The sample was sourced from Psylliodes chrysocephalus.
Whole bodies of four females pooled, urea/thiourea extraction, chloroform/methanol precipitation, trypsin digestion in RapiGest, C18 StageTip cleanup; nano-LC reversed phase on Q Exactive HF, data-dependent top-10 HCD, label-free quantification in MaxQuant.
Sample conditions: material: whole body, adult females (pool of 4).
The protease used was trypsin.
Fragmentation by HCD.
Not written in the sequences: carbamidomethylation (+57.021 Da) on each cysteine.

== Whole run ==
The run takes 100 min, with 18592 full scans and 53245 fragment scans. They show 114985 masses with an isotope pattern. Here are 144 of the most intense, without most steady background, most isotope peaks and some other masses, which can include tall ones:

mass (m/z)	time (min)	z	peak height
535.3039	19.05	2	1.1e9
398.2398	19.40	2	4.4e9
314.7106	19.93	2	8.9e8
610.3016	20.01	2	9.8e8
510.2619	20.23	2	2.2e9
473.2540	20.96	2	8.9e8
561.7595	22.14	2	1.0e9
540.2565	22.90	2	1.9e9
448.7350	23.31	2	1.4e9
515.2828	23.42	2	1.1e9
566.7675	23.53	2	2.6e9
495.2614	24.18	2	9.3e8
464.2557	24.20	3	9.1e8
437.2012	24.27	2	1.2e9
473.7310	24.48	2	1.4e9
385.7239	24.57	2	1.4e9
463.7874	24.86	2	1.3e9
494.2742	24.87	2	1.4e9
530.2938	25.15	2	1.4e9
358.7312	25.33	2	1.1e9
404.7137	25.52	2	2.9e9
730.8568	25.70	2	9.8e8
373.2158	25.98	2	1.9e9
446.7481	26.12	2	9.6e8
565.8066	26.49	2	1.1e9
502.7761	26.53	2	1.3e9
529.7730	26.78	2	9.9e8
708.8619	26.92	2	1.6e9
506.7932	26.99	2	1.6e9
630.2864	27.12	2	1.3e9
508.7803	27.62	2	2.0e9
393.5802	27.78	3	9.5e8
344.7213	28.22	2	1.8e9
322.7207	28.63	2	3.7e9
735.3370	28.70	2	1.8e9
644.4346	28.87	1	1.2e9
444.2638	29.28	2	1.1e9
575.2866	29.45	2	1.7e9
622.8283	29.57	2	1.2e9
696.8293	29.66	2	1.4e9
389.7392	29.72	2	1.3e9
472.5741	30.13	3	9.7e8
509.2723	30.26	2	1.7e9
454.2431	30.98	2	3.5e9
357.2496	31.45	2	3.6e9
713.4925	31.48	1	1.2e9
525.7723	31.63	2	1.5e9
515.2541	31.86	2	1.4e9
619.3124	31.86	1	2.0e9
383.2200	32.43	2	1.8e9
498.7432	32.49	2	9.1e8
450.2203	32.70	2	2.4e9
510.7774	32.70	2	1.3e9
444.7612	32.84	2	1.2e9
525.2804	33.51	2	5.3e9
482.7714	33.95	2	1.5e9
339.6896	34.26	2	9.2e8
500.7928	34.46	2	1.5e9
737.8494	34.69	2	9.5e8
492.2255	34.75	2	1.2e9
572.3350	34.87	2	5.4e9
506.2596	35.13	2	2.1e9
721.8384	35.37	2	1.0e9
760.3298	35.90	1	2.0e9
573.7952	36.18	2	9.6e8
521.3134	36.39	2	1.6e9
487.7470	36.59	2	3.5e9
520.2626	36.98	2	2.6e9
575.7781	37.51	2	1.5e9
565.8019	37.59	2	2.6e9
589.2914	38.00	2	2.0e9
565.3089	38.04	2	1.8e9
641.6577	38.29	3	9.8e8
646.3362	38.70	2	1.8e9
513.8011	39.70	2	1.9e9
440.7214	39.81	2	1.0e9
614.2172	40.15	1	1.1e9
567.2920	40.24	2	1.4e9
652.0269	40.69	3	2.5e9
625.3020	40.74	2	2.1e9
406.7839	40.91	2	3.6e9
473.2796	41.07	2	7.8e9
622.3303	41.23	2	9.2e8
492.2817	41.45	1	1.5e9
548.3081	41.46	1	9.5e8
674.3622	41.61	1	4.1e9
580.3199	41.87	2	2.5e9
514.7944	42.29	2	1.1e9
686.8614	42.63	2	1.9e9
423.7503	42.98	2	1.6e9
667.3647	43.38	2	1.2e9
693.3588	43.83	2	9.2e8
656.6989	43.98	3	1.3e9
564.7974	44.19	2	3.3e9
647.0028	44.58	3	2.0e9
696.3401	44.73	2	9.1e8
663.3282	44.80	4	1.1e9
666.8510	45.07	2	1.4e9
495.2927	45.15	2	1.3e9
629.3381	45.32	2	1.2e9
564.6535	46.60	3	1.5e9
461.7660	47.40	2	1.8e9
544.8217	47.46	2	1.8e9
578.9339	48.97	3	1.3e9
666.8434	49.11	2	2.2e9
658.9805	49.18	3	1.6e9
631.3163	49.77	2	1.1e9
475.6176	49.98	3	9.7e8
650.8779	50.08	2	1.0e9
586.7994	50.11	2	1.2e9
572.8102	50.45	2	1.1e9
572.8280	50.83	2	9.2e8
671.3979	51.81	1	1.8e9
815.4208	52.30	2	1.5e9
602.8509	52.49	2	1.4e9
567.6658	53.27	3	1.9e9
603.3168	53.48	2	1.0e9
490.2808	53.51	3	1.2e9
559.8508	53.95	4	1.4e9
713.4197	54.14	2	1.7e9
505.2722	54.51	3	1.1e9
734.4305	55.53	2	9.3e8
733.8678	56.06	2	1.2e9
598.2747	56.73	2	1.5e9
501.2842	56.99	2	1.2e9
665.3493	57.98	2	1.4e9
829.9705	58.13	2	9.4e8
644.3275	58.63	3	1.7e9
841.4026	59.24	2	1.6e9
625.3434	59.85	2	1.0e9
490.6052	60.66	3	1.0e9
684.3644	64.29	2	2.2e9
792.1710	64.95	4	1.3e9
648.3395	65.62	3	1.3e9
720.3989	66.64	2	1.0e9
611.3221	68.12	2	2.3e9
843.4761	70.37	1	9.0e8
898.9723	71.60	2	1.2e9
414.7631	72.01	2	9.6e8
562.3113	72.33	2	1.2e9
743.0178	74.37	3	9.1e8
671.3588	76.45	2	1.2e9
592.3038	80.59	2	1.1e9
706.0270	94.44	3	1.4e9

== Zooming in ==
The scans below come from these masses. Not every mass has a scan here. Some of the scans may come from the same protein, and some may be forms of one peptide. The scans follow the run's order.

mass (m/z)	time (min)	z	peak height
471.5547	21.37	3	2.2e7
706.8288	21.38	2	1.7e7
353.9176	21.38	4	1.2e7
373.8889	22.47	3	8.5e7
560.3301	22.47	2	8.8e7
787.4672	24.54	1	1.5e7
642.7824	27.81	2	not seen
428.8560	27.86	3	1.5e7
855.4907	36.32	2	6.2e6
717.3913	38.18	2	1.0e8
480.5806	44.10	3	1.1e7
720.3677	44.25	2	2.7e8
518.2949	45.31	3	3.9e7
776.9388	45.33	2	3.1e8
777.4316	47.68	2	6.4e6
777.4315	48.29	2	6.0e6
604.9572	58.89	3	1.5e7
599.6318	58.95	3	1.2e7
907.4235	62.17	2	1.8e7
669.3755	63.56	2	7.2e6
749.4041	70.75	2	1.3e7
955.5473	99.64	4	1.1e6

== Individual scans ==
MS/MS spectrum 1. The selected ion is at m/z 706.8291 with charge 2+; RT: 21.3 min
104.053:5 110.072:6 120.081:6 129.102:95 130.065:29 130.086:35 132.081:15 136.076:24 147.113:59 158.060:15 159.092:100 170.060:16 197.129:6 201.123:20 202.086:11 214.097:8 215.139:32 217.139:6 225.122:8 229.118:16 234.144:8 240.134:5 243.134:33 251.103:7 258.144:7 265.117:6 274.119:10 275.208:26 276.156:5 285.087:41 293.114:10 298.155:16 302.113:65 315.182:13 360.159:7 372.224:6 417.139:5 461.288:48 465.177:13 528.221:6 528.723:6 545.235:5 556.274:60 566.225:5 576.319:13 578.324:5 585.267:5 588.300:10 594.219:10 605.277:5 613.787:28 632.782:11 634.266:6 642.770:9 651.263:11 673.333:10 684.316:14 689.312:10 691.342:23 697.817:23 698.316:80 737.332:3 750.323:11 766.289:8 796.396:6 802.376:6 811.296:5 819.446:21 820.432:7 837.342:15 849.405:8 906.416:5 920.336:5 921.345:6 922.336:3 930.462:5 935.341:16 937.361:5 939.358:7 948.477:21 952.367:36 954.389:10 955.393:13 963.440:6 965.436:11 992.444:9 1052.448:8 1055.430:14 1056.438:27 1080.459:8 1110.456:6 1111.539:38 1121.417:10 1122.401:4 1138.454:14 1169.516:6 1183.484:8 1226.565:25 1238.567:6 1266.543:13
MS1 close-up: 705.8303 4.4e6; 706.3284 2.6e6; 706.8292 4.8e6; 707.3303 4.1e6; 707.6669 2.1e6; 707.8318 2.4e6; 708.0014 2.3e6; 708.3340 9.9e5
Suggested sequence: WDYEKDDWKK
Posterior probability: 99%
Ions assigned: 147.113 = y1, 275.208 = y2, 461.288 = y3, 576.319 = y4, 691.342 = y5, 948.477 = y7, 1111.539 = y8, 556.274 = y8++, 1226.565 = y9, 613.787 = y9++, 302.113 = b2, 465.177 = b3, 594.219 = b4, 837.342 = b6, 952.367 = b7, 1138.454 = b8, 1266.543 = b9, 129.102 = y1-H2O, 130.086 = y1-NH3, 673.333 = y5-H2O, 930.462 = y7-H2O, 605.277 = y9-NH3++, 935.341 = b7-NH3, 1121.417 = b8-NH3, 274.119 = a2, 566.225 = a4, 1110.456 = a8, 697.817 = parent-H2O++, 698.316 = parent-NH3++, 240.134 = EK-H2O internal, 258.144 = EK internal, 265.117 = YE-CO internal, 293.114 = YE internal, 315.182 = WK internal, 417.139 = DDW internal, 545.235 = KDDW internal, 136.076 = Y immonium, 159.092 = W immonium

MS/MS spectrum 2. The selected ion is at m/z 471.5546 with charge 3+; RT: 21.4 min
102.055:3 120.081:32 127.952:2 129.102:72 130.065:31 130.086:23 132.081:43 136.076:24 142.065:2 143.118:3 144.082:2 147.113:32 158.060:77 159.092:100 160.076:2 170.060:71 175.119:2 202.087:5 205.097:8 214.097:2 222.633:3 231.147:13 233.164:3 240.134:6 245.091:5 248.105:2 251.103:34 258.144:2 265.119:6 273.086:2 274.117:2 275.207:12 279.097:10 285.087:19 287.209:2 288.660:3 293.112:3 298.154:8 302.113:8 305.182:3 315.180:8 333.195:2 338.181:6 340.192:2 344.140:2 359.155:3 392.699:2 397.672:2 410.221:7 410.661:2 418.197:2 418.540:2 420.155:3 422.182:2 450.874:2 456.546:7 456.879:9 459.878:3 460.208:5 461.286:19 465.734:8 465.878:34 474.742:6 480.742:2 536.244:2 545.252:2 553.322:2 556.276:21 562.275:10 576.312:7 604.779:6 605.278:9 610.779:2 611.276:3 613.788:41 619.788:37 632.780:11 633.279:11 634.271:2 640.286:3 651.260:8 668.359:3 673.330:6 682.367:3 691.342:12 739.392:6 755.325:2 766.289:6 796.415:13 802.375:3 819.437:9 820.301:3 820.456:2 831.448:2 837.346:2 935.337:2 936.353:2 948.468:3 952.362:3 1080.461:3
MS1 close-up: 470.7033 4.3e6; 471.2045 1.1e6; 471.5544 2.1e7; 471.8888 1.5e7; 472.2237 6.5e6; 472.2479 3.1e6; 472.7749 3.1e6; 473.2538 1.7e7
The same neutral mass as scan 1, at another charge and at about the same time. The peaks in common include that scan's y1, y2, y3, y4, y5, y7, y8++ and y9++.
Suggested sequence: WDYEKDDWKK
Posterior probability: 99%
Ions assigned: 147.113 = y1, 275.207 = y2, 461.286 = y3, 231.147 = y3++, 576.312 = y4, 288.660 = y4++, 691.342 = y5, 819.437 = y6, 410.221 = y6++, 948.468 = y7, 474.742 = y7++, 556.276 = y8++, 613.788 = y9++, 302.113 = b2, 837.346 = b6, 952.362 = b7, 129.102 = y1-H2O, 130.086 = y1-NH3, 222.633 = y3-NH3++, 673.330 = y5-H2O, 465.734 = y7-H2O++, 604.779 = y9-H2O++, 605.278 = y9-NH3++, 410.661 = b6-NH3++, 935.337 = b7-NH3, 274.117 = a2, 465.878 = parent-NH3+++, 359.155 = KDD internal, 102.055 = E immonium, 136.076 = Y immonium, 159.092 = W immonium

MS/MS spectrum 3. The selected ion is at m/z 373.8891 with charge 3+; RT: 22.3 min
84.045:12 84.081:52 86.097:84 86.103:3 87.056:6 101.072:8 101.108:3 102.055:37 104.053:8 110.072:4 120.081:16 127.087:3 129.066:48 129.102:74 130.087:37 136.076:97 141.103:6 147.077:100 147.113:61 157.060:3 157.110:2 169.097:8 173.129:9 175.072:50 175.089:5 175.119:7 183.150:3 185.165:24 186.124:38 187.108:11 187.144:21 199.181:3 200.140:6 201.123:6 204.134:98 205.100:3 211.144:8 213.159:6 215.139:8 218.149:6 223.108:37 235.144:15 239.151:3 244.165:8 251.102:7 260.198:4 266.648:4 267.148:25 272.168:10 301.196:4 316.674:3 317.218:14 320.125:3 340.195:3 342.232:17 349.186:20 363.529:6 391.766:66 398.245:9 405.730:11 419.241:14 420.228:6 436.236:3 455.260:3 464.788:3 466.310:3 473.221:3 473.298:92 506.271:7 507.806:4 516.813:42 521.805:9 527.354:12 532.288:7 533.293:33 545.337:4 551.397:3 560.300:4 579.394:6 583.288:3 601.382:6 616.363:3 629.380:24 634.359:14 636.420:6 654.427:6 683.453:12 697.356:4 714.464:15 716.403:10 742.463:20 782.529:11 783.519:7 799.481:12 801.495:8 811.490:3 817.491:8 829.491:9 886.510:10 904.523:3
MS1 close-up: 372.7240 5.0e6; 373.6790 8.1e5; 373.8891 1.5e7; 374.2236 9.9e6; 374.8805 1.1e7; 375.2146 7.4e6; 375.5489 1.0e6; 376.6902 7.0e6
Suggested sequence: SSYVRPLIGK
Posterior probability: 99%
Ions assigned: 147.113 = y1, 204.134 = y2, 317.218 = y3, 527.354 = y5, 683.453 = y6, 342.232 = y6++, 782.529 = y7, 391.766 = y7++, 473.298 = y8++, 516.813 = y9++, 175.072 = b2, 129.102 = y1-H2O, 130.087 = y1-NH3, 186.124 = y2-H2O, 187.108 = y2-NH3, 464.788 = y8-NH3++, 507.806 = y9-H2O++, 157.060 = b2-H2O, 320.125 = b3-H2O, 147.077 = a2, 183.150 = PL-CO internal, 211.144 = PL internal, 223.108 = SY-CO internal, 251.102 = SY internal, 419.241 = YVR internal, 466.310 = VRPL internal, 506.271 = SYVR internal, 84.081 = K-NH3 immonium, 86.097 = L/I immonium, 101.108 = K immonium, 136.076 = Y immonium

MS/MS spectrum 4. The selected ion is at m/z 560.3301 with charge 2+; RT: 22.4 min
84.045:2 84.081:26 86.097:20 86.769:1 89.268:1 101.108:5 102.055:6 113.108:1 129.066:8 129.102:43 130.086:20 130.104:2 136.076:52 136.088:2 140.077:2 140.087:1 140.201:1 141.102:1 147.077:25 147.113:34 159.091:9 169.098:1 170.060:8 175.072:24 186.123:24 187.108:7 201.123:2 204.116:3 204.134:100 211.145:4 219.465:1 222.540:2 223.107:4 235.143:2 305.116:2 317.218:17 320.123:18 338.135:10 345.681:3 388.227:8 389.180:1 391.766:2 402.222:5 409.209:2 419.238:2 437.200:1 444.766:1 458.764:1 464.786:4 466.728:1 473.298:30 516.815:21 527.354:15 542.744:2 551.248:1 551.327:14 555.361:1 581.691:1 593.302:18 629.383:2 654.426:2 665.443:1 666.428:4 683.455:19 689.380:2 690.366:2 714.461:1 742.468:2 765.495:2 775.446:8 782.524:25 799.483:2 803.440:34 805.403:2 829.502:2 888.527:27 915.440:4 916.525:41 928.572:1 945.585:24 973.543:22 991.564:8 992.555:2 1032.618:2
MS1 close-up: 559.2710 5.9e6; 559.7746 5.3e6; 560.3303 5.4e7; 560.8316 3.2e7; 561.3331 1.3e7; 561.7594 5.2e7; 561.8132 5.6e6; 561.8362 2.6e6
The same neutral mass as scan 3, in a different charge state and at about the same time. The peaks in common include that scan's y2, y3, y5, y6, y7, y7++, y8++ and y9++.
Suggested sequence: SSYVRPLIGK
Posterior probability: 99%
Ions assigned: 147.113 = y1, 204.134 = y2, 317.218 = y3, 527.354 = y5, 683.455 = y6, 782.524 = y7, 391.766 = y7++, 945.585 = y8, 473.298 = y8++, 1032.618 = y9, 516.815 = y9++, 175.072 = b2, 338.135 = b3, 437.200 = b4, 593.302 = b5, 345.681 = b6++, 803.440 = b7, 402.222 = b7++, 916.525 = b8, 458.764 = b8++, 973.543 = b9, 129.102 = y1-H2O, 130.086 = y1-NH3, 186.123 = y2-H2O, 187.108 = y2-NH3, 666.428 = y6-NH3, 765.495 = y7-NH3, 464.786 = y8-NH3++, 320.123 = b3-H2O, 147.077 = a2, 409.209 = a4, 775.446 = a7, 888.527 = a8, 551.327 = parent-H2O++, 211.145 = PL internal, 419.238 = YVR internal, 84.081 = K-NH3 immonium, 86.097 = L/I immonium, 101.108 = K immonium, 136.076 = Y immonium, 130.104 = y1-H2O isotope

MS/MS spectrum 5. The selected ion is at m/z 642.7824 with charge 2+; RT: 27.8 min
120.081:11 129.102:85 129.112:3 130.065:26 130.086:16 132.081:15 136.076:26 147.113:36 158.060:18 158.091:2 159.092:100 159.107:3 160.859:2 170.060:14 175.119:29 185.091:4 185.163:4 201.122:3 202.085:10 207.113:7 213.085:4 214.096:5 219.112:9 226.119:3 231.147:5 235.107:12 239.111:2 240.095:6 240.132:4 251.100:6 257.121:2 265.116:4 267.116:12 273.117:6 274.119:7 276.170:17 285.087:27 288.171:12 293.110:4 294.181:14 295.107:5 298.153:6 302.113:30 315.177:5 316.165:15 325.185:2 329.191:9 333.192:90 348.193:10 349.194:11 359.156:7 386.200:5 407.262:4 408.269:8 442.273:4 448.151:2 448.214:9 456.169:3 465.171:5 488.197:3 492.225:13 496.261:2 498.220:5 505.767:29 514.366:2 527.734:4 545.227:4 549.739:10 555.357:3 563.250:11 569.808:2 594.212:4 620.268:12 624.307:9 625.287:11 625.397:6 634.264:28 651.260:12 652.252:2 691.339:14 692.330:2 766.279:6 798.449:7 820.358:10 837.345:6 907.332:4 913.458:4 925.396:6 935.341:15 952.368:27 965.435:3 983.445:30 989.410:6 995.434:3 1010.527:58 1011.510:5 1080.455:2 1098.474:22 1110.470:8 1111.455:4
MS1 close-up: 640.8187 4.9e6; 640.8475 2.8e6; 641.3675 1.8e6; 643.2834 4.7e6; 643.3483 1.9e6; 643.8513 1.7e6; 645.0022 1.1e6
Against scan 2, the neutral mass is about 128.09 Da lighter. Recurring here: scan 2's b2, b6, b7 and y1. Moved by the same mass, divided by the ion's charge: scan 2's y3 to 333.192 (y2 here), y4 to 448.214 (y3 here), y5 to 563.250 (y4 here), y6 to 691.339 (y5 here), y8++ to 492.225 (y7++ here).
Suggested sequence: WDYEKDDWK
Posterior probability: 99%
Ions assigned: 147.113 = y1, 333.192 = y2, 448.214 = y3, 563.250 = y4, 691.339 = y5, 983.445 = y7, 492.225 = y7++, 1098.474 = y8, 549.739 = y8++, 302.113 = b2, 465.171 = b3, 594.212 = b4, 837.345 = b6, 952.368 = b7, 129.102 = y1-H2O, 130.086 = y1-NH3, 316.165 = y2-NH3, 545.227 = y4-H2O, 273.117 = y4-H2O++, 965.435 = y7-H2O, 1080.455 = y8-H2O, 935.341 = b7-NH3, 274.119 = a2, 634.264 = parent-NH3++, 359.156 = KDD internal, 488.197 = EKDD internal, 136.076 = Y immonium, 159.092 = W immonium

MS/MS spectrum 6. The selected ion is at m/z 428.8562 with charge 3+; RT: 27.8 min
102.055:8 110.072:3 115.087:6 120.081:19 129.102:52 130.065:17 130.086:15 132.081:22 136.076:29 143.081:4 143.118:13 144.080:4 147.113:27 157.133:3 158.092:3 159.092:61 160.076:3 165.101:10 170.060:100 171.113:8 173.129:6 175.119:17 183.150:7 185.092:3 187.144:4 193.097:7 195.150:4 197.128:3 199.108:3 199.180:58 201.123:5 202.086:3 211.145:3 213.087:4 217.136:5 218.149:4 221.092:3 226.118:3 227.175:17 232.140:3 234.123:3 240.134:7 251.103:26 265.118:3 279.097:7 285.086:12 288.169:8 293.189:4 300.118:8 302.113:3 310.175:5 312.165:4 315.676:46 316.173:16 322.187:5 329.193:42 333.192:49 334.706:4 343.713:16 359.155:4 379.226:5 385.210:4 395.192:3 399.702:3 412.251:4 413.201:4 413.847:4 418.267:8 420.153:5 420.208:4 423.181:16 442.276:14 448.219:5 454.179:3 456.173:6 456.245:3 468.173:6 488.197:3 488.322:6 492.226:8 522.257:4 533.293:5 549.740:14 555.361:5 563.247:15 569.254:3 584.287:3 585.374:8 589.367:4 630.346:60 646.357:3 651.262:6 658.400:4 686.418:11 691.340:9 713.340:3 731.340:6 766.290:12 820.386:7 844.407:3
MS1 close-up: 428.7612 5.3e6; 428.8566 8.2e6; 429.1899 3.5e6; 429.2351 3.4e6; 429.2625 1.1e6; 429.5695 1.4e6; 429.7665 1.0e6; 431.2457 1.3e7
Same neutral mass as scan 5, in a different charge state and at about the same time. The peaks in common include that scan's b2, y1, y2, y3, y4, y5, y7++ and y8++.
Suggested sequence: WDYEKDDWK
Posterior probability: 99%
Ions assigned: 147.113 = y1, 333.192 = y2, 448.219 = y3, 563.247 = y4, 691.340 = y5, 820.386 = y6, 492.226 = y7++, 549.740 = y8++, 302.113 = b2, 129.102 = y1-H2O, 130.086 = y1-NH3, 468.173 = b7-NH3++, 423.181 = parent-NH3+++, 359.155 = KDD internal, 488.197 = EKDD internal, 102.055 = E immonium, 136.076 = Y immonium, 159.092 = W immonium

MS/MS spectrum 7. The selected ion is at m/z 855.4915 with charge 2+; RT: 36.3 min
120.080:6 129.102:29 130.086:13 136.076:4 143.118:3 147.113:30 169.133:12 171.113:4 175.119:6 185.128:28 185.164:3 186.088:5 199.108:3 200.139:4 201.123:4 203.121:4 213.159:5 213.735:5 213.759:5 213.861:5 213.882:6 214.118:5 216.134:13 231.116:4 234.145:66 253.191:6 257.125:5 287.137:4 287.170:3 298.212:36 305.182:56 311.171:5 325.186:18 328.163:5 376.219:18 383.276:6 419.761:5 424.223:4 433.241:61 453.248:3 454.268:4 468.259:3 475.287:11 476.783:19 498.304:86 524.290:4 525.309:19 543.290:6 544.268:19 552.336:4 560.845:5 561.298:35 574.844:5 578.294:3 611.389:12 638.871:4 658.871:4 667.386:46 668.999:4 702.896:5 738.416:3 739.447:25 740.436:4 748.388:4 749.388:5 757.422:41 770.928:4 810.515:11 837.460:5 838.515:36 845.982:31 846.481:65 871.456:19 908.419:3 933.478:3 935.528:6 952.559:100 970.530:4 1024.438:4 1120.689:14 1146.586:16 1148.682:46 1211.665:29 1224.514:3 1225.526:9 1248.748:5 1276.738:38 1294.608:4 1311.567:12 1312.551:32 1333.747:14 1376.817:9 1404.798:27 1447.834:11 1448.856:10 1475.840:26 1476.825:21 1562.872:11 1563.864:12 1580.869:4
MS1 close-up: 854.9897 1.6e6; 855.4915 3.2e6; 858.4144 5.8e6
Suggested sequence: RIIDLQVNPVQGAASK isolated at M+1
Posterior probability: 99%
Ions assigned: 147.113 = y1, 234.145 = y2, 305.182 = y3, 376.219 = y4, 433.241 = y5, 561.298 = y6, 757.422 = y8, 871.456 = y9, 970.530 = y10, 1211.665 = y12, 383.276 = b3, 498.304 = b4, 611.389 = b5, 739.447 = b6, 838.515 = b7, 952.559 = b8, 476.783 = b8++, 525.309 = b9++, 1148.682 = b10, 574.844 = b10++, 1276.738 = b11, 638.871 = b11++, 1333.747 = b12, 667.386 = b12++, 1404.798 = b13, 702.896 = b13++, 1475.840 = b14, 738.416 = b14++, 1562.872 = b15, 129.102 = y1-H2O, 130.086 = y1-NH3, 216.134 = y2-H2O, 287.170 = y3-H2O, 543.290 = y6-H2O, 544.268 = y6-NH3, 935.528 = b8-NH3, 658.871 = b12-NH3++, 810.515 = a7, 1120.689 = a10, 1248.748 = a11, 1447.834 = a14, 845.982 = parent-H2O++, 846.481 = parent-NH3++, 186.088 = QG internal, 214.118 = VN internal, 257.125 = QGA internal, 287.137 = GAAS internal, 311.171 = VNP internal, 325.186 = PVQ internal, 328.163 = QGAA internal, 453.248 = PVQGA internal, 1563.864 = b15 isotope

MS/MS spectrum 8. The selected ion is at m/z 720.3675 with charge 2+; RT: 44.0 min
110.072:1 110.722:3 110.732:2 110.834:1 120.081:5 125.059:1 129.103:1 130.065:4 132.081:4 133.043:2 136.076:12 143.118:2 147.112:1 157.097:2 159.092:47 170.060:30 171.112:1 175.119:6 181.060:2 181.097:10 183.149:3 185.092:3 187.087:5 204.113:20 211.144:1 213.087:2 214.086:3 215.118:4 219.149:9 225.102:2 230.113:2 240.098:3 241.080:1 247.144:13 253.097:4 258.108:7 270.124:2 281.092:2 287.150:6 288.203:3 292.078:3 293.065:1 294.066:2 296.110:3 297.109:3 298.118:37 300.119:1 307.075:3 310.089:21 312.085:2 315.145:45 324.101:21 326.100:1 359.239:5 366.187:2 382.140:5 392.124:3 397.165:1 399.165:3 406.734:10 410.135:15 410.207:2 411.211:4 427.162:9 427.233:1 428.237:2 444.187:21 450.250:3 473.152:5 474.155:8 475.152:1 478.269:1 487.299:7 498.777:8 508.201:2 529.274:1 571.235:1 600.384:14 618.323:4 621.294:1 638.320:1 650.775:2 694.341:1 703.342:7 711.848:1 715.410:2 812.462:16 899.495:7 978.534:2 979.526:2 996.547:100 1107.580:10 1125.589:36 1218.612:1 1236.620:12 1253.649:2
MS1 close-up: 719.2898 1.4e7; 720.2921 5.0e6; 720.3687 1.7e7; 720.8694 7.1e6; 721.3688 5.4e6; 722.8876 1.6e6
Suggested sequence: WQEPSPDIQALR
Posterior probability: 99%
Ions assigned: 175.119 = y1, 288.203 = y2, 359.239 = y3, 487.299 = y4, 600.384 = y5, 715.410 = y6, 812.462 = y7, 406.734 = y7++, 899.495 = y8, 450.250 = y8++, 996.547 = y9, 498.777 = y9++, 1125.589 = y10, 1253.649 = y11, 315.145 = b2, 444.187 = b3, 978.534 = y9-H2O, 979.526 = y9-NH3, 1107.580 = y10-H2O, 1236.620 = y11-NH3, 618.323 = y11-H2O++, 298.118 = b2-NH3, 427.162 = b3-NH3, 287.150 = a2, 711.848 = parent-NH3++, 157.097 = PS-CO internal, 185.092 = PS internal, 213.087 = PD internal, 230.113 = QE-CO internal, 240.098 = QE-H2O internal, 258.108 = QE internal, 300.119 = SPD internal, 159.092 = W immonium

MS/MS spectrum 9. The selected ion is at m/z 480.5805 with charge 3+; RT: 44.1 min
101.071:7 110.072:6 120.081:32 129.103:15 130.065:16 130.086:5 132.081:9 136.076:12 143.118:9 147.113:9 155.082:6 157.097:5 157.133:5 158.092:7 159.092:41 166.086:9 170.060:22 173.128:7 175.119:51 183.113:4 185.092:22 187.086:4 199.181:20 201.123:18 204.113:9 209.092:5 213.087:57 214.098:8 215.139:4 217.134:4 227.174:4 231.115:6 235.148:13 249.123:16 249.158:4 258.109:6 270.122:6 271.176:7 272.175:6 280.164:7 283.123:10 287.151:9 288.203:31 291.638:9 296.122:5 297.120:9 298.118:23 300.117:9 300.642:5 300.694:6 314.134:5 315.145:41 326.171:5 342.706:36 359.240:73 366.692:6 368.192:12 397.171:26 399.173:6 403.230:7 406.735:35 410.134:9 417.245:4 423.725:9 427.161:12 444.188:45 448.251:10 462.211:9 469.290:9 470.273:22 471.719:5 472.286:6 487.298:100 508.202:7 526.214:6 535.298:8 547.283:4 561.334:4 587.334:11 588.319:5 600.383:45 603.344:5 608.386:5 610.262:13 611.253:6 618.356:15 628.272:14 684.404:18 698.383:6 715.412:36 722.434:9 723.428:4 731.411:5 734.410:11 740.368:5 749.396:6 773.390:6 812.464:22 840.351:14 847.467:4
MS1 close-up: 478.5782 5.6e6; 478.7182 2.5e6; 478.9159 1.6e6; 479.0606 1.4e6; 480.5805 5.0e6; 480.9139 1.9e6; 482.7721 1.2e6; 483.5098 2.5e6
The same neutral mass as scan 8, in a different charge state and at about the same time. Recurring here: scan 8's y1, y2, y3, y4, y5, y6, y7 and y7++.
Suggested sequence: WQEPSPDIQALR
Posterior probability: 99%
Ions assigned: 175.119 = y1, 288.203 = y2, 359.240 = y3, 487.298 = y4, 600.383 = y5, 300.694 = y5++, 715.412 = y6, 812.464 = y7, 406.735 = y7++, 315.145 = b2, 444.188 = b3, 628.272 = b5, 840.351 = b7, 158.092 = y1-NH3, 271.176 = y2-NH3, 469.290 = y4-H2O, 470.273 = y4-NH3, 698.383 = y6-NH3, 298.118 = b2-NH3, 427.161 = b3-NH3, 610.262 = b5-H2O, 287.151 = a2, 157.097 = PS-CO internal, 185.092 = PS internal, 213.087 = PD internal, 258.109 = QE internal, 296.122 = EPS-H2O internal, 300.117 = SPD internal, 314.134 = EPS internal, 326.171 = PDI internal, 397.171 = PSPD internal, 101.071 = Q immonium, 159.092 = W immonium

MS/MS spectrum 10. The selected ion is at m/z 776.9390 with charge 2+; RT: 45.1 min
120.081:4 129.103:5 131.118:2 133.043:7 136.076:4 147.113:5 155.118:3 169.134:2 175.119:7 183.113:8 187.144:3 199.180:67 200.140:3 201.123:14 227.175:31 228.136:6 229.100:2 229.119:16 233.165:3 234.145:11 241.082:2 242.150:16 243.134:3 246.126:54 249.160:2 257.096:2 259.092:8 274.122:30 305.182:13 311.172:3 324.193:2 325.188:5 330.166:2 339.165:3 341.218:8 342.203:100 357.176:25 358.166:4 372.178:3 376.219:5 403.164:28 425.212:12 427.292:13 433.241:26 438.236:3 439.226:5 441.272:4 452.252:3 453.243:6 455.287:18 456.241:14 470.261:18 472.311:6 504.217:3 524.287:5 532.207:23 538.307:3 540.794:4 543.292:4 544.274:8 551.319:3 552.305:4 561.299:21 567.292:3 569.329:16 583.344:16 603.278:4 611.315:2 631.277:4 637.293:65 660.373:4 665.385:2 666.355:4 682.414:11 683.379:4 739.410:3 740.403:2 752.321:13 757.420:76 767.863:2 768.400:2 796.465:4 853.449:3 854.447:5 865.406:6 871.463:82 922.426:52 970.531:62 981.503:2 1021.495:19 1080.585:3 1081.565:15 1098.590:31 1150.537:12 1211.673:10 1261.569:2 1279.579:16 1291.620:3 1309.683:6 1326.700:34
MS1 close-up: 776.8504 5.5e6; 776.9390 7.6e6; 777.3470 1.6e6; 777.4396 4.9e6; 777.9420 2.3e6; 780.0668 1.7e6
Suggested sequence: IIDLQVNPVQGAASK
Posterior probability: 99%
Ions assigned: 147.113 = y1, 234.145 = y2, 305.182 = y3, 376.219 = y4, 433.241 = y5, 561.299 = y6, 660.373 = y7, 757.420 = y8, 871.463 = y9, 970.531 = y10, 1098.590 = y11, 1211.673 = y12, 1326.700 = y13, 227.175 = b2, 342.203 = b3, 455.287 = b4, 583.344 = b5, 682.414 = b6, 129.103 = y1-H2O, 543.292 = y6-H2O, 544.274 = y6-NH3, 739.410 = y8-H2O, 853.449 = y9-H2O, 1080.585 = y11-H2O, 1081.565 = y11-NH3, 540.794 = y11-H2O++, 1309.683 = y13-NH3, 324.193 = b3-H2O, 665.385 = b6-NH3, 199.180 = a2, 427.292 = a4, 200.140 = QV-CO internal, 201.123 = ID-CO internal, 228.136 = QV internal, 229.119 = ID internal, 242.150 = LQ internal, 311.172 = VNP internal, 325.188 = PVQ internal, 341.218 = LQV internal, 357.176 = DLQ internal, 453.243 = PVQGA internal, 470.261 = IDLQ internal
Likely interfering peptide: CLEEVGLDPDSYR, charge 2, m/z 776.85; its peaks: 175.119 = y1, 274.122 = b2, 403.164 = b3, 425.212 = y3, 532.207 = b4, 631.277 = b5, 637.293 = y5, 752.321 = y6, 865.406 = y7, 922.426 = y8, 1021.495 = y9, 1150.537 = y10, 1279.579 = y11

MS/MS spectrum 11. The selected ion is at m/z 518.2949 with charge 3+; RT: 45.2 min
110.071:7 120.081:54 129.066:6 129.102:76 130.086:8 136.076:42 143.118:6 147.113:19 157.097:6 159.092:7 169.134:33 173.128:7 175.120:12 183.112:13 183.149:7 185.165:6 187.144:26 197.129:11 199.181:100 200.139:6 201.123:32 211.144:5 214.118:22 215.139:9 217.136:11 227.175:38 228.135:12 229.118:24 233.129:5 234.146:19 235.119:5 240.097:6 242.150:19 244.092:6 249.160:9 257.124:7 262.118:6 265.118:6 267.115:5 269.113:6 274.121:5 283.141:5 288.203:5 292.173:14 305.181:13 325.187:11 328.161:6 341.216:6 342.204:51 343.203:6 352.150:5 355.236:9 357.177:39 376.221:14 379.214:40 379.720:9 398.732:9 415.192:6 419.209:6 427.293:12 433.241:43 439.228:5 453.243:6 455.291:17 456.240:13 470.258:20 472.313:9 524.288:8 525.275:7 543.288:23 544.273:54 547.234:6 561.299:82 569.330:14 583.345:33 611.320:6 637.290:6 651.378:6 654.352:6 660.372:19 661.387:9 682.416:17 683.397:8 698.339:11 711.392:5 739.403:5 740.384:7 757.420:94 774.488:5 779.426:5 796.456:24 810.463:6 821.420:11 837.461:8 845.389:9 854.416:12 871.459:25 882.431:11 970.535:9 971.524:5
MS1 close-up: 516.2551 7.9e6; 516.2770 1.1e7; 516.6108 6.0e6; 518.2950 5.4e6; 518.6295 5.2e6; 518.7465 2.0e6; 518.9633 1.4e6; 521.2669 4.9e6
Same neutral mass as scan 10, in a different charge state and at about the same time. Recurring here: scan 10's y3, y4, y5, y6, y7, y8, y9 and y10.
Suggested sequence: IIDLQVNPVQGAASK
Posterior probability: 99%
Ions assigned: 147.113 = y1, 234.146 = y2, 305.181 = y3, 376.221 = y4, 433.241 = y5, 561.299 = y6, 660.372 = y7, 757.420 = y8, 379.214 = y8++, 871.459 = y9, 970.535 = y10, 227.175 = b2, 342.204 = b3, 455.291 = b4, 583.345 = b5, 682.416 = b6, 796.456 = b7, 129.102 = y1-H2O, 130.086 = y1-NH3, 543.288 = y6-H2O, 544.273 = y6-NH3, 739.403 = y8-H2O, 740.384 = y8-NH3, 711.392 = y14-H2O++, 779.426 = b7-NH3, 199.181 = a2, 427.293 = a4, 129.066 = GA internal, 169.134 = PV-CO internal, 197.129 = PV internal, 200.139 = QV-CO internal, 201.123 = ID-CO internal, 214.118 = VN internal, 228.135 = QV internal, 229.118 = ID internal, 242.150 = LQ internal, 257.124 = QGA internal, 325.187 = PVQ internal, 328.161 = QGAA internal, 341.216 = LQV internal, 357.177 = DLQ internal, 439.228 = QVNP internal, 453.243 = PVQGA internal, 470.258 = IDLQ internal

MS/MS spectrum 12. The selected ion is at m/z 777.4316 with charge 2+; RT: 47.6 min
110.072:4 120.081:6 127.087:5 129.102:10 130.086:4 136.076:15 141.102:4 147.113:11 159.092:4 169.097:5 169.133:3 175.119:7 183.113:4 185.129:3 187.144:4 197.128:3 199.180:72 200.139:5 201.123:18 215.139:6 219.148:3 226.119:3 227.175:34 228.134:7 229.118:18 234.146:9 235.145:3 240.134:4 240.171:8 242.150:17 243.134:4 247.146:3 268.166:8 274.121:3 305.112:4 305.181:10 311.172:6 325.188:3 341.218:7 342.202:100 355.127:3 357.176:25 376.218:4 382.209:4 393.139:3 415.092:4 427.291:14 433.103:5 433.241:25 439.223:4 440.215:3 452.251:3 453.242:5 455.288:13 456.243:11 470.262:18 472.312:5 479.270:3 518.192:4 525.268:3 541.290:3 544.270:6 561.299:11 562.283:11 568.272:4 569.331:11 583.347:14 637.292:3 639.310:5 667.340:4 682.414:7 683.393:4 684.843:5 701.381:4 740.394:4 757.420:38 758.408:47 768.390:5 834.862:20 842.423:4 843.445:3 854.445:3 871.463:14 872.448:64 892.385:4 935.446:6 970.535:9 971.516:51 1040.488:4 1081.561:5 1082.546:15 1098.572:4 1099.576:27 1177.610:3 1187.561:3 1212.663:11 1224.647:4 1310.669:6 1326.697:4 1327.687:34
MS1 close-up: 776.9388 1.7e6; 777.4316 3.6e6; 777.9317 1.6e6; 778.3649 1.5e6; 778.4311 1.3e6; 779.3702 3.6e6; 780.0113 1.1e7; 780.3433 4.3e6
Compared with scan 10, the neutral mass is about 0.99 Da heavier. Recurring here: scan 10's b6, y1, y2, y3, y4, y5, y6 and y8. Moved by the same mass: scan 10's y9 to 872.448, y10 to 971.516, y11 to 1099.576, y12 to 1212.663, y13 to 1327.687.
Suggested sequence: IIDLQVN[Deamidated]PVQGAASK
Posterior probability: 80%
Not ruled out: IIDLQVNPVQ[Deamidated]GAASK, 20%
Ions assigned, assuming the first: 147.113 = y1, 234.146 = y2, 305.181 = y3, 376.218 = y4, 433.241 = y5, 561.299 = y6, 757.420 = y8, 872.448 = y9, 971.516 = y10, 1099.576 = y11, 1212.663 = y12, 1327.687 = y13, 227.175 = b2, 342.202 = b3, 455.288 = b4, 583.347 = b5, 682.414 = b6, 129.102 = y1-H2O, 130.086 = y1-NH3, 544.270 = y6-NH3, 740.394 = y8-NH3, 854.445 = y9-H2O, 1081.561 = y11-H2O, 1082.546 = y11-NH3, 541.290 = y11-H2O++, 1310.669 = y13-NH3, 199.180 = a2, 427.291 = a4, 169.133 = PV-CO internal, 197.128 = PV internal, 200.139 = QV-CO internal, 201.123 = ID-CO internal, 228.134 = QV internal, 229.118 = ID internal, 242.150 = LQ internal, 325.188 = PVQ internal, 341.218 = LQV internal, 357.176 = DLQ internal, 382.209 = PVQG internal, 440.215 = QVN[Deamidated]P internal, 453.242 = PVQGA internal, 456.243 = DLQV internal, 470.262 = IDLQ internal

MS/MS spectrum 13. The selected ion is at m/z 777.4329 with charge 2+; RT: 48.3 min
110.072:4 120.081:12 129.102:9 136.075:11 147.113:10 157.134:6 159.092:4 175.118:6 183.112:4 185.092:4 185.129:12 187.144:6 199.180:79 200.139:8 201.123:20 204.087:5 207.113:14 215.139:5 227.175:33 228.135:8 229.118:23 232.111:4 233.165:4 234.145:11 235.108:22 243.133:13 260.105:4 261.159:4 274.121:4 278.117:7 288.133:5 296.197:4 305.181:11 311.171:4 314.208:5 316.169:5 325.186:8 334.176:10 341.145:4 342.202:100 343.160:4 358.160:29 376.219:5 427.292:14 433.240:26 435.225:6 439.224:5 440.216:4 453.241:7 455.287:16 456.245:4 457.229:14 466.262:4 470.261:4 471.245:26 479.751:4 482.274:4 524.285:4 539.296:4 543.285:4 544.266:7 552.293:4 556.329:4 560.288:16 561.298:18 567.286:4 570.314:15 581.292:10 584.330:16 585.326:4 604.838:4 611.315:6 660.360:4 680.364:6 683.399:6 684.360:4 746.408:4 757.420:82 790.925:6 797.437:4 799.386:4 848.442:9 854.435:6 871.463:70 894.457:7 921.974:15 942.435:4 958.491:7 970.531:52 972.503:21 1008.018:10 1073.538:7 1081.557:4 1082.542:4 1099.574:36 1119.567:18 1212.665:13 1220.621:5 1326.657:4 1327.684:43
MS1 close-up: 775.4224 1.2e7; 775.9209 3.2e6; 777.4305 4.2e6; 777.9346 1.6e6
Compared with scan 10, the neutral mass is about 0.99 Da heavier. Recurring here: that scan's y3, y4, y5, y6, y7, y8, y9 and y10. Shifted by that mass: that scan's b5 to 584.330, b6 to 683.399, y11 to 1099.574, y12 to 1212.665, y13 to 1327.684.
Suggested sequence: IIDLQ[Deamidated]VNPVQGAASK
Posterior probability: 99%
Ions assigned: 147.113 = y1, 234.145 = y2, 305.181 = y3, 376.219 = y4, 433.240 = y5, 561.298 = y6, 660.360 = y7, 757.420 = y8, 871.463 = y9, 970.531 = y10, 1099.574 = y11, 1212.665 = y12, 1327.684 = y13, 227.175 = b2, 342.202 = b3, 455.287 = b4, 584.330 = b5, 683.399 = b6, 797.437 = b7, 129.102 = y1-H2O, 543.285 = y6-H2O, 544.266 = y6-NH3, 854.435 = y9-NH3, 1081.557 = y11-H2O, 1082.542 = y11-NH3, 199.180 = a2, 314.208 = a3, 427.292 = a4, 200.139 = VQ-CO internal, 201.123 = ID-CO internal, 215.139 = LQ[Deamidated]-CO internal, 228.135 = VQ internal, 229.118 = ID internal, 243.133 = LQ[Deamidated] internal, 311.171 = VNP internal, 325.186 = PVQ internal, 343.160 = Q[Deamidated]VN internal, 358.160 = DLQ[Deamidated] internal, 440.216 = Q[Deamidated]VNP internal, 456.245 = LQ[Deamidated]VN internal, 457.229 = DLQ[Deamidated]V internal, 471.245 = IDLQ[Deamidated] internal, 524.285 = PVQGAA internal

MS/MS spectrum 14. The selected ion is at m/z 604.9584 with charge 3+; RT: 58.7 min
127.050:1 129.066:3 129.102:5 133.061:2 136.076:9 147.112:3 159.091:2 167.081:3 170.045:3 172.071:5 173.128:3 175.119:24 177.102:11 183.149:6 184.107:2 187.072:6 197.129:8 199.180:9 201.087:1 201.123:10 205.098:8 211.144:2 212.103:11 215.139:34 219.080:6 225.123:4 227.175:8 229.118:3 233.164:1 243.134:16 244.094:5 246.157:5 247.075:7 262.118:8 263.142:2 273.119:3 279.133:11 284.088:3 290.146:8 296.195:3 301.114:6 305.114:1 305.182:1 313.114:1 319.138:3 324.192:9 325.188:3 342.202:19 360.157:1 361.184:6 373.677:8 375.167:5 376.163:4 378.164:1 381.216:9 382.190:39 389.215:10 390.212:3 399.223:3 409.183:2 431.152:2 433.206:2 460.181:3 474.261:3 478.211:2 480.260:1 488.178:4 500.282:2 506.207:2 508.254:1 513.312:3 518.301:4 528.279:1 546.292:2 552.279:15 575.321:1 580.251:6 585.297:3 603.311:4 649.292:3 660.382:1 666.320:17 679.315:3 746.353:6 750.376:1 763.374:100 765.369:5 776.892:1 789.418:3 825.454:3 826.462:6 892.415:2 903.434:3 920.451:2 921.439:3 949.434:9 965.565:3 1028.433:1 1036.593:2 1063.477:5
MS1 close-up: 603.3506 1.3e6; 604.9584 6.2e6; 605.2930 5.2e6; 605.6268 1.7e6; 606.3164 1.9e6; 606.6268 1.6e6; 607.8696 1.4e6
Suggested sequence: EIVGFGFNGEPNYVDR
Posterior probability: 99%
Ions assigned: 175.119 = y1, 290.146 = y2, 389.215 = y3, 552.279 = y4, 666.320 = y5, 763.374 = y6, 382.190 = y6++, 892.415 = y7, 949.434 = y8, 1063.477 = y9, 243.134 = b2, 342.202 = b3, 399.223 = b4, 546.292 = b5, 603.311 = b6, 750.376 = b7, 921.439 = b9, 273.119 = y2-NH3, 649.292 = y5-NH3, 746.353 = y6-NH3, 373.677 = y6-NH3++, 225.123 = b2-H2O, 324.192 = b3-H2O, 381.216 = b4-H2O, 528.279 = b5-H2O, 585.297 = b6-H2O, 903.434 = b9-H2O, 215.139 = a2, 518.301 = a5, 575.321 = a6, 172.071 = NG internal, 177.102 = GF-CO internal, 184.107 = PN-CO internal, 187.072 = GE internal, 205.098 = GF internal, 212.103 = PN internal, 262.118 = FN internal, 301.114 = NGE internal, 319.138 = GFN internal, 361.184 = VGFG internal, 375.167 = PNY internal, 376.163 = GFNG internal, 378.164 = YVD internal, 136.076 = Y immonium

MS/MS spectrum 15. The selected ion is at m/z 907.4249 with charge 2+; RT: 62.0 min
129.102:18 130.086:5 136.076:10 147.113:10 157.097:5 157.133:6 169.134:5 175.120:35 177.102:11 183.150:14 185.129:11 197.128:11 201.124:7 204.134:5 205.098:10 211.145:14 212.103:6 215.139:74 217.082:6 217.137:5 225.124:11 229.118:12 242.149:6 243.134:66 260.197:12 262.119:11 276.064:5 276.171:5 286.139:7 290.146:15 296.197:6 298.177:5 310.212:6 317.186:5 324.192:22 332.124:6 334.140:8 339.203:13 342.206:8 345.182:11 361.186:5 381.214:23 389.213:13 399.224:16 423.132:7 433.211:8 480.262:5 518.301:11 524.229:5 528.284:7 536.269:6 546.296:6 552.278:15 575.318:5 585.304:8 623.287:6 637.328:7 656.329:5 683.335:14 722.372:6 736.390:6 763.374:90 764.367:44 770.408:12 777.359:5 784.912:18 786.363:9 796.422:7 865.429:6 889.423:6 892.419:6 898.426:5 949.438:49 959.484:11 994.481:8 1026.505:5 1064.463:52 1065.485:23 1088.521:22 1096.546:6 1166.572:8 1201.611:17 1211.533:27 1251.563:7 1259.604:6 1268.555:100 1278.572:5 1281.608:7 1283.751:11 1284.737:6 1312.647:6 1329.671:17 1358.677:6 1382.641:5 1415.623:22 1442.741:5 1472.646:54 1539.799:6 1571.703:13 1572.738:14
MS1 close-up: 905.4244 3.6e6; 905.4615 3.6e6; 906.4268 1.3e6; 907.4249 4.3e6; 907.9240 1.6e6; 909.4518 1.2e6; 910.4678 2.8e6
Against scan 14, the neutral mass is about 0.98 Da heavier. The peaks in common include that scan's b5, y1, y2, y3, y4, y6, y7 and y8. Shifted by that mass: scan 14's y9 to 1064.463.
Suggested sequence: EIVGFGFN[Deamidated]GEPNYVDR
Posterior probability: 99%
Ions assigned: 175.120 = y1, 290.146 = y2, 389.213 = y3, 552.278 = y4, 763.374 = y6, 892.419 = y7, 949.438 = y8, 1064.463 = y9, 1211.533 = y10, 1268.555 = y11, 1415.623 = y12, 1472.646 = y13, 1571.703 = y14, 786.363 = y14++, 243.134 = b2, 342.206 = b3, 399.224 = b4, 546.296 = b5, 777.359 = y14-H2O++, 225.124 = b2-H2O, 324.192 = b3-H2O, 381.214 = b4-H2O, 528.284 = b5-H2O, 585.304 = b6-H2O, 215.139 = a2, 518.301 = a5, 898.426 = parent-H2O++, 129.102 = VG-CO internal, 157.097 = VG internal, 177.102 = GF-CO internal, 205.098 = GF internal, 212.103 = PN internal, 262.119 = GFG internal, 361.186 = VGFG internal, 136.076 = Y immonium

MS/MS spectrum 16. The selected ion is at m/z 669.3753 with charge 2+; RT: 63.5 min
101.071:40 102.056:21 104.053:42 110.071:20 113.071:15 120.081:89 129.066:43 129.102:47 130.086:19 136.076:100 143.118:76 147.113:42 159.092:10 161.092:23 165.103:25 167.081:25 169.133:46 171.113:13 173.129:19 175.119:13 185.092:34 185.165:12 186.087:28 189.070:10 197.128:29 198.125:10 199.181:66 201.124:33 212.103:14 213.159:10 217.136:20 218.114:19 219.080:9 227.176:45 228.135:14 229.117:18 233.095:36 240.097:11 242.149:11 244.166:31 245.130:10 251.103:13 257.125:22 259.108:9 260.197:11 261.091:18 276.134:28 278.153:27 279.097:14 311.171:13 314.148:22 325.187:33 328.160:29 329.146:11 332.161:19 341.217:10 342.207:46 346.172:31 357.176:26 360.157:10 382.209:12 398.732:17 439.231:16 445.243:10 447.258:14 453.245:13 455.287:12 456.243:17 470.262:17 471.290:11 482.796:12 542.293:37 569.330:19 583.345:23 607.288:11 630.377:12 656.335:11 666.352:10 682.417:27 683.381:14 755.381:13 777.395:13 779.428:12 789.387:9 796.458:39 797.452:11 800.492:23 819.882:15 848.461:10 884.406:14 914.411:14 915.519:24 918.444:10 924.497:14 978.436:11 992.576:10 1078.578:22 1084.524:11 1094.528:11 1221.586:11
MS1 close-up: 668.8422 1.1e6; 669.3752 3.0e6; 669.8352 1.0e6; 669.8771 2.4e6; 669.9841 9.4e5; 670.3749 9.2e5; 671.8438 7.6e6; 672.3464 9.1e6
Compared with scan 11, this peptide measures about 215.13 Da lighter. Shared peaks include scan 11's b2, b3, b4, b5, b6 and b7. Shifted by that mass: scan 11's y4 to 161.092 (y2 here), y5 to 218.114 (y3 here), y6 to 346.172 (y4 here), y7 to 445.243 (y5 here), y8 to 542.293 (y6 here).
Suggested sequence: IIDLQVNPVQGAA
Posterior probability: 99%
Ions assigned: 161.092 = y2, 218.114 = y3, 346.172 = y4, 445.243 = y5, 542.293 = y6, 656.335 = y7, 227.176 = b2, 342.207 = b3, 455.287 = b4, 583.345 = b5, 682.417 = b6, 796.458 = b7, 992.576 = b9, 328.160 = y4-H2O, 329.146 = y4-NH3, 779.428 = b7-NH3, 199.181 = a2, 101.071 = Q immonium

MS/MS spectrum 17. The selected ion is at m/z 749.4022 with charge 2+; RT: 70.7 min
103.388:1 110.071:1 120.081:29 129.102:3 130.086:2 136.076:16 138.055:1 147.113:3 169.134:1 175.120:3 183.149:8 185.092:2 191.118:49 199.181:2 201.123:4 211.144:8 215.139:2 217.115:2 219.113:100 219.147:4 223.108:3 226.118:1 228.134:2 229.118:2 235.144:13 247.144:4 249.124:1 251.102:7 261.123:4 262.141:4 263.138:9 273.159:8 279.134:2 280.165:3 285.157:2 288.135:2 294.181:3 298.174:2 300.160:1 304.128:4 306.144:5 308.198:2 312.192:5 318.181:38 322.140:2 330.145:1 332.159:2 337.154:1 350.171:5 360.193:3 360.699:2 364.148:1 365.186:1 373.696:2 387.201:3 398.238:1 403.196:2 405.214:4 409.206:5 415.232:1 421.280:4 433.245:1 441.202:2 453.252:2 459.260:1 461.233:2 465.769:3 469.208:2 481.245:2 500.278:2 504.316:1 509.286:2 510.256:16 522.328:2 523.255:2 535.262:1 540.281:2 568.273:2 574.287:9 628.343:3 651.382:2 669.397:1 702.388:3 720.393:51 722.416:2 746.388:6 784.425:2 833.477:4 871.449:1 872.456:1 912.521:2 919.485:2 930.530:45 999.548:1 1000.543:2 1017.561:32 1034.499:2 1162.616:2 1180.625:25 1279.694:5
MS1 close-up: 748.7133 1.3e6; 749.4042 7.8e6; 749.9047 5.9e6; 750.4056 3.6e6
Suggested sequence: AFVYSPLPITFDK
Posterior probability: 99%
Ions assigned: 147.113 = y1, 262.141 = y2, 409.206 = y3, 510.256 = y4, 720.393 = y6, 360.699 = y6++, 833.477 = y7, 930.530 = y8, 465.769 = y8++, 1017.561 = y9, 509.286 = y9++, 1180.625 = y10, 1279.694 = y11, 219.113 = b2, 318.181 = b3, 481.245 = b4, 568.273 = b5, 129.102 = y1-H2O, 130.086 = y1-NH3, 702.388 = y6-H2O, 912.521 = y8-H2O, 999.548 = y9-H2O, 1000.543 = y9-NH3, 500.278 = y9-H2O++, 1162.616 = y10-H2O, 191.118 = a2, 453.252 = a4, 540.281 = a5, 183.149 = PL-CO internal, 185.092 = SP internal, 211.144 = PL internal, 215.139 = IT internal, 223.108 = YS-CO internal, 235.144 = VY-CO internal, 247.144 = FV internal, 249.124 = TF internal, 251.102 = YS internal, 263.138 = VY internal, 280.165 = SPL-H2O internal, 294.181 = PIT-H2O internal, 298.174 = SPL internal, 308.198 = PLP internal, 312.192 = PIT internal, 332.159 = VYS-H2O internal, 350.171 = VYS internal, 364.148 = TFD internal, 421.280 = PLPI internal, 459.260 = PITF internal, 522.328 = PLPIT internal, 574.287 = PITFD internal, 669.397 = PLPITF internal, 120.081 = F immonium, 136.076 = Y immonium

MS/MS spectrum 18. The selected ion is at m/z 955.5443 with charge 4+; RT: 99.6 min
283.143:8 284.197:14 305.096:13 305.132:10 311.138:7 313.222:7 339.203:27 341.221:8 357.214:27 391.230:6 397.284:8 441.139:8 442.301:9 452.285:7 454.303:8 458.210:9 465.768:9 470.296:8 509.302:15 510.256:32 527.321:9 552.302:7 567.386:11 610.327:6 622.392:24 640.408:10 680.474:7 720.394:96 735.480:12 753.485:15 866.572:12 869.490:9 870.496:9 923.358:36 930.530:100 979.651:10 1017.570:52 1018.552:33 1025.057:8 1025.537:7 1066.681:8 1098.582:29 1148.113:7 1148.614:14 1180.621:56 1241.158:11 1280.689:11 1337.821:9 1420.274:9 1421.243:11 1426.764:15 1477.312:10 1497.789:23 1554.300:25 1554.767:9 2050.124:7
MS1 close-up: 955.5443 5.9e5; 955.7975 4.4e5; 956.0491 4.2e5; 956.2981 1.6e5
Suggested sequence: SVIGLGLLILSSALWVFYFLKAFVYSPLPITFDK isolated at M+1
Posterior probability: 99%
Ions assigned: 510.256 = y4, 720.394 = y6, 930.530 = y8, 465.768 = y8++, 1017.570 = y9, 1180.621 = y10, 1426.764 = y12, 1497.789 = y13, 1025.057 = y17++, 1098.582 = y18++, 1148.113 = y19++, 1241.158 = y20++, 1420.274 = y24++, 357.214 = b4, 470.296 = b5, 527.321 = b6, 640.408 = b7, 753.485 = b8, 866.572 = b9, 979.651 = b10, 1066.681 = b11, 1337.821 = b14, 339.203 = b4-H2O, 452.285 = b5-H2O, 509.302 = b6-H2O, 622.392 = b7-H2O, 735.480 = b8-H2O, 442.301 = a5, 283.143 = FY-CO internal, 284.197 = IGL internal, 311.138 = FY internal, 313.222 = LKA internal, 341.221 = IGLG internal, 458.210 = FYF internal, 1148.614 = y19++ isotope

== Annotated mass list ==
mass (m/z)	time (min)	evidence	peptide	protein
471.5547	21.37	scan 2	WDYEKDDWKK	Cytochrome c oxidase subunit 4 (A0A9P0D333)
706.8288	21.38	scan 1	WDYEKDDWKK	Cytochrome c oxidase subunit 4 (A0A9P0D333)
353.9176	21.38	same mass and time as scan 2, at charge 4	WDYEKDDWKK	Cytochrome c oxidase subunit 4 (A0A9P0D333)
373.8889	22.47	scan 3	SSYVRPLIGK	Cytochrome c oxidase subunit 4 (A0A9P0D333)
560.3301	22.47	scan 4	SSYVRPLIGK	Cytochrome c oxidase subunit 4 (A0A9P0D333)
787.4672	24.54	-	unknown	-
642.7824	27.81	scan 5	WDYEKDDWK	Cytochrome c oxidase subunit 4 (A0A9P0D333)
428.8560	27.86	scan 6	WDYEKDDWK	Cytochrome c oxidase subunit 4 (A0A9P0D333)
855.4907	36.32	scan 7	RIIDLQVNPVQGAASK isolated at M+1	Cytochrome c oxidase subunit 4 (A0A9P0D333)
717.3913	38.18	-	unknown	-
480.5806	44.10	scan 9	WQEPSPDIQALR	Cytochrome c oxidase subunit 4 (A0A9P0D333)
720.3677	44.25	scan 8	WQEPSPDIQALR	Cytochrome c oxidase subunit 4 (A0A9P0D333)
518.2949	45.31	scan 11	IIDLQVNPVQGAASK	Cytochrome c oxidase subunit 4 (A0A9P0D333)
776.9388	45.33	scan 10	IIDLQVNPVQGAASK	Cytochrome c oxidase subunit 4 (A0A9P0D333)
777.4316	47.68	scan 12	IIDLQVN[Deamidated]PVQGAASK (site uncertain)	Cytochrome c oxidase subunit 4 (A0A9P0D333)
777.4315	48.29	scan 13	IIDLQ[Deamidated]VNPVQGAASK	Cytochrome c oxidase subunit 4 (A0A9P0D333)
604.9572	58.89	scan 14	EIVGFGFNGEPNYVDR	Cytochrome c oxidase subunit 4 (A0A9P0D333)
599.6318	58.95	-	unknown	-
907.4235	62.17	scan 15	EIVGFGFN[Deamidated]GEPNYVDR	Cytochrome c oxidase subunit 4 (A0A9P0D333)
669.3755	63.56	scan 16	IIDLQVNPVQGAA	Cytochrome c oxidase subunit 4 (A0A9P0D333)
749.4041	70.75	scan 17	AFVYSPLPITFDK	Cytochrome c oxidase subunit 4 (A0A9P0D333)
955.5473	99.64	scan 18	SVIGLGLLILSSALWVFYFLKAFVYSPLPITFDK isolated at M+1	Cytochrome c oxidase subunit 4 (A0A9P0D333)

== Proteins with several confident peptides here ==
- Scans 1, 2, 3, 4, 5, 6, 7, 8, 9, 10, 11, 12, 13, 14, 15, 16, 17 and 18: 10 peptides of Cytochrome c oxidase subunit 4 (PSYICH_LOCUS10883, A0A9P0D333). These scans cover residues 27-36, 38-53, 63-74, 113-146 and 155-180 of its 180 residues.